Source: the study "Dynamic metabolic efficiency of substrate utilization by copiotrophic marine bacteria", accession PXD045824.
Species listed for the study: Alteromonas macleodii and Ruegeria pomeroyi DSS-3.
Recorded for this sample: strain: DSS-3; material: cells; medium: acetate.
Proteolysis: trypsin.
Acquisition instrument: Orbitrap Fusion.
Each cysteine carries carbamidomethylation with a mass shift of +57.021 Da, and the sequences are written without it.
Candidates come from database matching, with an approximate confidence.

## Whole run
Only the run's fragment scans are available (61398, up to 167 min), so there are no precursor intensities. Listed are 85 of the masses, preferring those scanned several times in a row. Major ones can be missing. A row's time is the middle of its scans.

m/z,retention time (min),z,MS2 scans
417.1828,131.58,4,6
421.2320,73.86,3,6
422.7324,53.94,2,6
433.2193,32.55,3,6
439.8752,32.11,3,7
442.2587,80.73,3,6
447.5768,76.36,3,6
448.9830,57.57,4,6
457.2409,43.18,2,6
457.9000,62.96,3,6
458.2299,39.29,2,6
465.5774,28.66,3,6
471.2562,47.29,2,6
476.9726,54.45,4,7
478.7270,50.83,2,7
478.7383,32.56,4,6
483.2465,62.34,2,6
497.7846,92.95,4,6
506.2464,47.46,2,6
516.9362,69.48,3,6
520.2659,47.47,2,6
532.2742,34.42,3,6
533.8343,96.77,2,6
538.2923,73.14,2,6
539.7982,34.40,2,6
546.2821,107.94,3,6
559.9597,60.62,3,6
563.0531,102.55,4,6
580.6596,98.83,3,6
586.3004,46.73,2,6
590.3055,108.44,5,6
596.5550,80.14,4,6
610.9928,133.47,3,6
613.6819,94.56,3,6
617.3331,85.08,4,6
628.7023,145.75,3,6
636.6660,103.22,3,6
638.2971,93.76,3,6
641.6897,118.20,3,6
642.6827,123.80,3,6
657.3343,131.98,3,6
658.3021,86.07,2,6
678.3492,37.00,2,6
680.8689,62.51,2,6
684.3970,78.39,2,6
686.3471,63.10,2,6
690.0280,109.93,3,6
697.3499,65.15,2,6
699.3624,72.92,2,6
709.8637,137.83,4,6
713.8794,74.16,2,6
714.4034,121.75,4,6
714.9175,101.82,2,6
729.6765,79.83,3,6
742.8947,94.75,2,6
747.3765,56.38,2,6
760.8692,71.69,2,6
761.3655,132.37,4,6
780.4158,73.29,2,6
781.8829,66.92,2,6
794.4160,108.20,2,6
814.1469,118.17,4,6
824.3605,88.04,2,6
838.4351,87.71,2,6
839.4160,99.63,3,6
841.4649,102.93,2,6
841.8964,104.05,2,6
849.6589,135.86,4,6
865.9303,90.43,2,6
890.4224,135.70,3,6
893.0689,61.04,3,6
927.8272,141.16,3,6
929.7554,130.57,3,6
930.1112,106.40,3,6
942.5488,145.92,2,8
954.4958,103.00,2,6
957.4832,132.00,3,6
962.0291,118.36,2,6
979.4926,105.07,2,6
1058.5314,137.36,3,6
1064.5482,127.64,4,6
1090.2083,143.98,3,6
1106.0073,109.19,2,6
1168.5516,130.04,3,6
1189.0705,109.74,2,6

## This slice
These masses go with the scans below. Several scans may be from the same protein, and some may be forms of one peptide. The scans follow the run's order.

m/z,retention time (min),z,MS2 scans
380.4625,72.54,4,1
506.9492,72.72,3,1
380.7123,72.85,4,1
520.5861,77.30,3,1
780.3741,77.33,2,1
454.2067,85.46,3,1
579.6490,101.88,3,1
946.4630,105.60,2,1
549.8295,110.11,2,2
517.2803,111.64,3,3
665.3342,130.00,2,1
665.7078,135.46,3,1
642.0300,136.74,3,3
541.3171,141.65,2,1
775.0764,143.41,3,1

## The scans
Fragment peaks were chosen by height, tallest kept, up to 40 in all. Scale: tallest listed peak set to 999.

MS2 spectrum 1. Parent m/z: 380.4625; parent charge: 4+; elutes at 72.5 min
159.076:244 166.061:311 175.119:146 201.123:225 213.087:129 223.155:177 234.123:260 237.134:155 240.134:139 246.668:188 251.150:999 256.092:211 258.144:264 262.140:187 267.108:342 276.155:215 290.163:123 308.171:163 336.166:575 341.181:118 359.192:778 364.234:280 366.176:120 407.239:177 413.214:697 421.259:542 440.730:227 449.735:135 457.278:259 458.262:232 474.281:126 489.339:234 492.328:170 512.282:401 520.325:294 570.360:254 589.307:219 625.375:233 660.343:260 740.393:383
Top hit: IHLGVTGTDLVHEK
Confidence: confident, 99%
Assignments:
ion	m/z
b2	251.150
y3	413.214
b4	421.259
y4	512.282
y6	740.393
HE internal	267.108
b5	520.325
b3	364.234
y2-H2O	258.144
TG internal	159.076
y8-H2O^2	440.730
VT internal	201.123
y2	276.155
a2	223.155
HLGV internal	407.239
a5	492.328
HLG internal	308.171
VH internal	237.134
y8^2	449.735
VHE internal	366.176
Probable second peptide in the scan: KGISALIVPDK/3 at m/z 380.90, with y2 262.140, y3 359.192, b5 457.278, y4 458.262, b6 570.360

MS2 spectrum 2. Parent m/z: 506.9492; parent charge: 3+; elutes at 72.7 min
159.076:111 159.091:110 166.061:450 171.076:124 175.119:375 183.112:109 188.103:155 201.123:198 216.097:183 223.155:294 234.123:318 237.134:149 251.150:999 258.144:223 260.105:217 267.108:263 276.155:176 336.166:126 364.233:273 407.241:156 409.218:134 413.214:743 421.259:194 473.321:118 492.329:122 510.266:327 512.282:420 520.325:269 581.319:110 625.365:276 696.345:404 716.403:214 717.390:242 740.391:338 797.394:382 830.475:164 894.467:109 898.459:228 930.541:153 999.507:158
The same neutral mass as scan 1, in a different charge state and at about the same time. Recurring here: that scan's b2, b3, b4, b5, y2, y3, y4 and y6.
Top hit: IHLGVTGTDLVHEK
Confidence: confident, 99%
Assignments:
ion	m/z
b2	251.150
y3	413.214
y4	512.282
y6	740.391
a2	223.155
y5	625.365
b3	364.233
b5	520.325
HE internal	267.108
y8	898.459
y2-H2O	258.144
VT internal	201.123
b4	421.259
y2	276.155
y9	999.507
HLGV internal	407.241
VH internal	237.134
a5	492.329
TG internal	159.076
VT-H2O internal	183.112
b9	894.467
Probable second peptide in the scan: NTTWTFSR/2 at m/z 506.75, with y1 175.119, b2 216.097, y3 409.218, y4 510.266, y5 696.345, y6 797.394

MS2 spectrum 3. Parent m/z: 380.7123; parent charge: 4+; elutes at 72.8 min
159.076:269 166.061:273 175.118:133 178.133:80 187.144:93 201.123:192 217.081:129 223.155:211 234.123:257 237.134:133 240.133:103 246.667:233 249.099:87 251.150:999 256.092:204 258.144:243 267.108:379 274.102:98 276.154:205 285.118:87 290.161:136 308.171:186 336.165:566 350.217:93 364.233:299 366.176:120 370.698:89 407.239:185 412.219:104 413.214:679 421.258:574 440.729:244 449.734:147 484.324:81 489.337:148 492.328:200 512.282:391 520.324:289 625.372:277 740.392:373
Top hit: IHLGVTGTDLVHEK as its M+1 isotope
Confidence: confident, 99%
Assignments:
ion	m/z
b2	251.150
y3	413.214
b4	421.258
y4	512.282
HE internal	267.108
y6	740.392
b3	364.233
b5	520.324
y5	625.372
TG internal	159.076
y8-H2O^2	440.729
y2-H2O	258.144
a2	223.155
y2	276.154
GTD-H2O internal	256.092
a5	492.328
VT internal	201.123
HLG internal	308.171
HLGV internal	407.239
y8^2	449.734
VH internal	237.134
TD internal	217.081
VHE internal	366.176
y7-H2O^2	412.219
GTD internal	274.102
LVH internal	350.217
y6^2	370.698
HE-H2O internal	249.099

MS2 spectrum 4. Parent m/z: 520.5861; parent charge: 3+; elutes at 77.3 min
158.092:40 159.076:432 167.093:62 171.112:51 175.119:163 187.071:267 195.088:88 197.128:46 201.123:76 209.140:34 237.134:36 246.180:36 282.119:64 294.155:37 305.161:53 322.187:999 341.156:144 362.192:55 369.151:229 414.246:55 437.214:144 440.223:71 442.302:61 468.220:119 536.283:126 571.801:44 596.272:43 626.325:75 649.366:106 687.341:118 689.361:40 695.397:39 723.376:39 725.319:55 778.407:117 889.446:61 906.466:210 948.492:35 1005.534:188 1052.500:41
Top hit: GESSGHVQELVDFR
Confidence: confident, 99%
Assignments:
ion	m/z
y2	322.187
a2	159.076
b2	187.071
SSGH internal	369.151
y7	906.466
y8	1005.534
y1	175.119
y3	437.214
y4	536.283
y12^2	687.341
y6	778.407
y5	649.366
GH internal	195.088
SGH internal	282.119
GH-CO internal	167.093
y7-NH3	889.446
y2-NH3	305.161
y9^2	571.801
y1-NH3	158.092
GHV internal	294.155
HV internal	237.134
HV-CO internal	209.140

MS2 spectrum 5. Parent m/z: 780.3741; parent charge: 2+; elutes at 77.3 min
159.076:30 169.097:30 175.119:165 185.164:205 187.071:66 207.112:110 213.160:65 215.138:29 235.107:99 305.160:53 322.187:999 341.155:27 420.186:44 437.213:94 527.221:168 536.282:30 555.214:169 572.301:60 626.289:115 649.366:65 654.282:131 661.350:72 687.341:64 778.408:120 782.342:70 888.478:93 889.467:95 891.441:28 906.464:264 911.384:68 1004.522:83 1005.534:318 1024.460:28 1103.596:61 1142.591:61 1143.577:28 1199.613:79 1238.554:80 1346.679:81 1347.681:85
Same neutral mass as scan 4, at another charge and at about the same time. The peaks in common include that scan's y2, y3, y4, y5, y6, y7, y8 and y12^2.
Top hit: GESSGHVQELVDFR
Confidence: confident, 99%
Assignments:
ion	m/z
y2	322.187
y8	1005.534
y7	906.464
b6	555.214
a6	527.221
y1	175.119
b7	654.282
y6	778.408
a7	626.289
y3	437.213
b12	1238.554
y10	1199.613
b8	782.342
b9	911.384
b2	187.071
y5	649.366
y12^2	687.341
y9	1142.591
y2-NH3	305.160
y3-NH3	420.186
a2	159.076
y4	536.282
b10	1024.460
Probable second peptide in the scan: LVSTGNVNITINGEK/2 at m/z 779.92, with b2 213.160, b6 572.301, y6 661.350, y8 888.478, y13 1346.679

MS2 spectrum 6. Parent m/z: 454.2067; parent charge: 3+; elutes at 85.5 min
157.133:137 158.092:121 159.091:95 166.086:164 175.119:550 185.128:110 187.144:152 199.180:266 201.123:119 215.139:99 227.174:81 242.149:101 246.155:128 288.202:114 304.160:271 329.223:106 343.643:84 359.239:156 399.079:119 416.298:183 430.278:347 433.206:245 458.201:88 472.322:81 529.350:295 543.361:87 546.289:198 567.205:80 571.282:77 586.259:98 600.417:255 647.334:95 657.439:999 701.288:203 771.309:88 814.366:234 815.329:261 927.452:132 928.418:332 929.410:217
Top hit: no reliable match

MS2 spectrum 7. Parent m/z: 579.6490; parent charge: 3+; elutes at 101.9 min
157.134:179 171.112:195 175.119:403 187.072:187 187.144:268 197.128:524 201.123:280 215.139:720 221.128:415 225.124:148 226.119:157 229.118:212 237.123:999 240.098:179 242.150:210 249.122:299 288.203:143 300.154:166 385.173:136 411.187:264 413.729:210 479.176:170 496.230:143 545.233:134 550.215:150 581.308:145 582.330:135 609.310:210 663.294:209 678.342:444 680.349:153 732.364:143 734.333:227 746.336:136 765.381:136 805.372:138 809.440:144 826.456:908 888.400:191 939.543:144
Top hit: EIADLQQLPFNHLAK
Confidence: tentative, 60%
Assignments:
ion	m/z
y7	826.456
a2	215.139
y2-NH3	201.123
b4-H2O	411.187
y7^2	413.729
PFNHL internal	609.310
IAD internal	300.154
PFNHLA internal	680.349
b2-H2O	225.124
y8	939.543
y7-NH3	809.440
PFNH internal	496.230
y5	582.330

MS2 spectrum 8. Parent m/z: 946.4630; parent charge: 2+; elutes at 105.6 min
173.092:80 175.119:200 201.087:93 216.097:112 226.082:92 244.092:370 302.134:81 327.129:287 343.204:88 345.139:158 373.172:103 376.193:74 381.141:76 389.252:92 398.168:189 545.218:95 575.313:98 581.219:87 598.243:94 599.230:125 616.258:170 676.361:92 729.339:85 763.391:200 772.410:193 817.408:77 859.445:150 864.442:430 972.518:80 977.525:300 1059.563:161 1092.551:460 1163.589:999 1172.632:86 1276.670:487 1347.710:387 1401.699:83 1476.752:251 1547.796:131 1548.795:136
Top hit: NETAEAIADITSTGETLR
Confidence: confident, 99%
Assignments:
ion	m/z
y11	1163.589
y12	1276.670
y10	1092.551
y8	864.442
y13	1347.710
b2	244.092
y9	977.525
b3-H2O	327.129
y14	1476.752
y7	763.391
y1	175.119
b4-H2O	398.168
b6	616.258
b3	345.139
y15+i	1548.795
y15	1547.796
b6-NH3	599.230
a2	216.097
TAEA internal	373.172
y5	575.313
b5	545.218
b6-H2O	598.243
AE internal	201.087
y3	389.252
b2-H2O	226.082
y6	676.361
b7	729.339
ETA internal	302.134
TA internal	173.092

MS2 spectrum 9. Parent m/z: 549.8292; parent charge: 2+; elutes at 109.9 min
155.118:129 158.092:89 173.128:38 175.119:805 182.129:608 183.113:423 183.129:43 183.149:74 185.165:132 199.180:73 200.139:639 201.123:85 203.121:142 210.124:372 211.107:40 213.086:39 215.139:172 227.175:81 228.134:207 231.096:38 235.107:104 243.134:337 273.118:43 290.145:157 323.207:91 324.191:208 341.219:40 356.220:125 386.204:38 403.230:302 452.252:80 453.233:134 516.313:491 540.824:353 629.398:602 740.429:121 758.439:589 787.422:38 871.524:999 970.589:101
Top hit: QVLELLLDR
Confidence: confident, 99%
Assignments:
ion	m/z
y7	871.524
y1	175.119
a2	200.139
y5	629.398
y6	758.439
y4	516.313
b2-H2O	210.124
prec-H2O^2	540.824
LE internal	243.134
y3	403.230
b3-NH3	324.191
b2	228.134
LE-CO internal	215.139
y2	290.145
b4-NH3	453.233
LEL internal	356.220
y6-H2O	740.429
y8	970.589
b3-H2O	323.207
y1-NH3	158.092
LL internal	227.175
b4-H2O	452.252
LL-CO internal	199.180
y2-NH3	273.118
b2-NH3	211.107
b3	341.219
y3-NH3	386.204

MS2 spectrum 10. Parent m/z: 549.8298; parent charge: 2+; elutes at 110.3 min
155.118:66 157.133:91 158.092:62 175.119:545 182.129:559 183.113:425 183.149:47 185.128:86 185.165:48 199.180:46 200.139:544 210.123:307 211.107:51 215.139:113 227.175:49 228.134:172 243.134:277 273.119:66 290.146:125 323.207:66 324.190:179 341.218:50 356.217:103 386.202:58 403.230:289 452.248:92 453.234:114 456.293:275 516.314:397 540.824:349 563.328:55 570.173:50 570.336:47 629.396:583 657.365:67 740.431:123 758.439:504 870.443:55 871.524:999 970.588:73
The same precursor as scan 9 and at about the same time. The peaks in common include that scan's y1, y2, y3, y4, y5, y6, y7 and y8.
Top hit: QVLELLLDR
Confidence: confident, 99%
Assignments:
ion	m/z
y7	871.524
y5	629.396
y1	175.119
a2	200.139
y6	758.439
y4	516.314
prec-H2O^2	540.824
b2-H2O	210.123
y3	403.230
LE internal	243.134
b3-NH3	324.190
b2	228.134
y2	290.146
y6-H2O	740.431
b4-NH3	453.234
LE-CO internal	215.139
LEL internal	356.217
b4-H2O	452.248
y8	970.588
y2-NH3	273.119
b3-H2O	323.207
y1-NH3	158.092
y3-NH3	386.202
b2-NH3	211.107
b3	341.218
LL internal	227.175
LL-CO internal	199.180

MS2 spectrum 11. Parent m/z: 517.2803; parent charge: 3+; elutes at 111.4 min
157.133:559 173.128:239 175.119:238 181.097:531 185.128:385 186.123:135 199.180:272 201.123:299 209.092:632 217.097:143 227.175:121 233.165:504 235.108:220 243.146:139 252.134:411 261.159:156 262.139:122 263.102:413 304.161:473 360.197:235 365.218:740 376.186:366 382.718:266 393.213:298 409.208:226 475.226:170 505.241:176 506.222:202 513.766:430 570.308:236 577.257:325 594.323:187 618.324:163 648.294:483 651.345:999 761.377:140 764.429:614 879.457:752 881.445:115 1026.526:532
Top hit: not identified

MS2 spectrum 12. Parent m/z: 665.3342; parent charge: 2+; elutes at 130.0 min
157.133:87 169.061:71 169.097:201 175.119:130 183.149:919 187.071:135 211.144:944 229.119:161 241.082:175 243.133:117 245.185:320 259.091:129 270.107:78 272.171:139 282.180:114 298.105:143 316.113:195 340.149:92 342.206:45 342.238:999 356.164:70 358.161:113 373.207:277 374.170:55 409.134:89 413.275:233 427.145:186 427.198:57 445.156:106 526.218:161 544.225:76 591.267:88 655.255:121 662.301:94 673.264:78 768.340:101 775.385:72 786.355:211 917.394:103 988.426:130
Top hit: EGEEVELMAPLL
Confidence: confident, 99%
Assignments:
ion	m/z
y3	342.238
PL internal	211.144
PL-CO internal	183.149
y2	245.185
y4	413.275
b7	786.355
AP internal	169.097
b3	316.113
b4-H2O	427.145
EE-H2O internal	241.082
EV internal	229.119
b5-H2O	526.218
b3-H2O	298.105
b2	187.071
b9	988.426
EE internal	259.091
b6-H2O	655.255
EL internal	243.133
APL internal	282.180
EEV internal	358.161
b4	445.156
b8	917.394
b7-H2O	768.340
EEV-H2O internal	340.149
b6	673.264
b5	544.225
b2-H2O	169.061

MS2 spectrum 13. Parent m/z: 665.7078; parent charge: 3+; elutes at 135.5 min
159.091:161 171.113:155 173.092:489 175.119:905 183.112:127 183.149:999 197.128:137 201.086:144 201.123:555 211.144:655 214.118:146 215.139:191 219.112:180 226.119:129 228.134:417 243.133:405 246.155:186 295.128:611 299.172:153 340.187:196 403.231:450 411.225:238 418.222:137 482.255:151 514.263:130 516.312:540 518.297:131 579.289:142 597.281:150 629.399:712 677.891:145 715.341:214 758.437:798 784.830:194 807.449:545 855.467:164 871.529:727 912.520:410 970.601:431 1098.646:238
Against scan 10, this peptide measures about 896.46 Da heavier. The peaks in common include scan 10's y1, y3, y4, y5, y6, y7 and y8.
Top hit: TAPLEAADKQVLELLLDR
Confidence: confident, 99%
Assignments:
ion	m/z
y1	175.119
y6	758.437
y7	871.529
y5	629.399
y4	516.312
b2	173.092
y3	403.231
y8	970.601
APLE internal	411.225
y9	1098.646
PLE internal	340.187

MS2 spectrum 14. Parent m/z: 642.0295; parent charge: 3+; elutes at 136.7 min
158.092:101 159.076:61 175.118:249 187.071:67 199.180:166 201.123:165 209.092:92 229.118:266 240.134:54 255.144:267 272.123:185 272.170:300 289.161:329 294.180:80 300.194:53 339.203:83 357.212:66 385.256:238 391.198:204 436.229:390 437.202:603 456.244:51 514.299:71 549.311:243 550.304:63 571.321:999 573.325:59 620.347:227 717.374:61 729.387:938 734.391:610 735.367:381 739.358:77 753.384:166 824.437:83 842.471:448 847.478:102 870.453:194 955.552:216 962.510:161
Top hit: VDGIEGVSLVLLSAGEIPR
Confidence: confident, 99%
Assignments:
ion	m/z
y5	571.321
y7	729.387
y8	842.471
y2	272.170
y2-NH3	255.144
y1	175.118
y3	385.256
y9	955.552
b9	870.453
b3	272.123
SL internal	201.123
y1-NH3	158.092
b8-H2O	739.358
y4	514.299
EG internal	187.071
GVSL internal	357.212
SA internal	159.076

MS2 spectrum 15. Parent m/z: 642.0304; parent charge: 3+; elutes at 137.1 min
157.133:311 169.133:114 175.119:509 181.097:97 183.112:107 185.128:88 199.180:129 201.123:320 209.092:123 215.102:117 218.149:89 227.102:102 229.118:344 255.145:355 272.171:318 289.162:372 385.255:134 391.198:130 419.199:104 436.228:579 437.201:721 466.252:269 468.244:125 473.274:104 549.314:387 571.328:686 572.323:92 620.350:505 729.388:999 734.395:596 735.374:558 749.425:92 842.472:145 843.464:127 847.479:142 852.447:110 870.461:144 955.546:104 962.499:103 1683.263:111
Same precursor as scan 14 and at about the same time. The peaks in common include scan 14's b9, y1, y2, y3, y7 and y8.
Top hit: VDGIEGVSLVLLSAGEIPR
Confidence: confident, 99%
Assignments:
ion	m/z
y7	729.388
y1	175.119
y2-NH3	255.145
y2	272.171
y8	842.472
b9	870.461
y3	385.255
b2	215.102
b9-H2O	852.447

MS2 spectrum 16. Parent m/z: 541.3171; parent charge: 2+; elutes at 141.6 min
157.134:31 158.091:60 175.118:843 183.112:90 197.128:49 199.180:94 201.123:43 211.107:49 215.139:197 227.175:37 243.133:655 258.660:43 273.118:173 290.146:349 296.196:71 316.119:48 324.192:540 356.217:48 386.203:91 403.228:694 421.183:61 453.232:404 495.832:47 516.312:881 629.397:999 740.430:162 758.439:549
Compared with scan 9, the neutral mass is about 17.02 Da lighter. Shared peaks include that scan's y1, y2, y3, y4, y5 and y6. Shifted by that mass: scan 9's b2 to 211.107, b3 to 324.192.
Top hit: (-17.03)-QVLELLLDR
Confidence: confident, 99%
Assignments:
ion	m/z
y5	629.397
y4	516.312
y1	175.118
y3	403.228
LE internal	243.133
y6	758.439
b3	324.192
b4	453.232
y2	290.146
LE-CO internal	215.139
y2-NH3	273.118
y6-H2O	740.430
LL-CO internal	199.180
y3-NH3	386.203
a2	183.112
a3	296.196
y1-NH3	158.091
b2	211.107
LEL internal	356.217
y4^2	258.660
LL internal	227.175

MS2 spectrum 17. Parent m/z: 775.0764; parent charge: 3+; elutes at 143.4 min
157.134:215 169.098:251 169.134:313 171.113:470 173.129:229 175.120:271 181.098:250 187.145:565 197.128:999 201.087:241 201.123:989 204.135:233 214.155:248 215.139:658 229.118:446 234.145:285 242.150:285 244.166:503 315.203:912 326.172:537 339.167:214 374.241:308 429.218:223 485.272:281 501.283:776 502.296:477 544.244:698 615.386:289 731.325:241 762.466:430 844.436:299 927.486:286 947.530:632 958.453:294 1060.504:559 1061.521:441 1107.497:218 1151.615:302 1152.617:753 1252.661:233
Top hit: LTEAPTMVDLTGFGQFLQNLK
Confidence: fairly confident, 90%
Assignments:
ion	m/z
b2-H2O	197.128
PTMVD internal	544.244
b2	215.139
y8	947.530
a2	187.145
b3-H2O	326.172
y4	502.296
y6	762.466
y3	374.241
y10	1151.615
b9	958.453
y5	615.386
y4-NH3	485.272
y11	1252.661
PTMV internal	429.218

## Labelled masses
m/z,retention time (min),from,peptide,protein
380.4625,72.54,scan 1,IHLGVTGTDLVHEK,ATP phosphoribosyltransferase (Q5LVN1)
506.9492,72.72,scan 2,IHLGVTGTDLVHEK,ATP phosphoribosyltransferase (Q5LVN1)
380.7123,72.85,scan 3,IHLGVTGTDLVHEK as its M+1 isotope,ATP phosphoribosyltransferase (Q5LVN1)
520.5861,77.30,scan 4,GESSGHVQELVDFR,hisI
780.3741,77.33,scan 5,GESSGHVQELVDFR,hisI
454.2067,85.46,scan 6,unlabelled,-
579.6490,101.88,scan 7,EIADLQQLPFNHLAK (uncertain),"Rrf2 family protein (Q5LL43), if the peptide is right"
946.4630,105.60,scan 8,NETAEAIADITSTGETLR,ATP phosphoribosyltransferase (Q5LVN1)
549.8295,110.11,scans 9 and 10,QVLELLLDR,ATP phosphoribosyltransferase (Q5LVN1)
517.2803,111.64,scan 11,unlabelled,-
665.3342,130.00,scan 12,EGEEVELMAPLL,hisI
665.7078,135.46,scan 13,TAPLEAADKQVLELLLDR,ATP phosphoribosyltransferase (Q5LVN1)
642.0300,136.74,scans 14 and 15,VDGIEGVSLVLLSAGEIPR,ATP phosphoribosyltransferase (Q5LVN1)
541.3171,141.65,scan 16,(-17.03)-QVLELLLDR,ATP phosphoribosyltransferase (Q5LVN1)
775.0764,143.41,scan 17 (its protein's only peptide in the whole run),LTEAPTMVDLTGFGQFLQNLK,Peptide O-xylosyltransferase (Q5LWI5) (rests on one peptide)

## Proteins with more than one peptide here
- Scans 1, 2, 3, 8, 9, 10, 13, 14, 15 and 16: 5 peptides of ATP phosphoribosyltransferase (SPO0669, Q5LVN1). These scans cover residues 41-59, 66-79, 169-186 and 210-227 of its 230 residues.
- Scans 4, 5 and 12: 2 peptides of Phosphoribosyl-AMP cyclohydrolase (hisI, Q5LST2). These scans cover residues 62-75 and 108-119 of its 119 residues.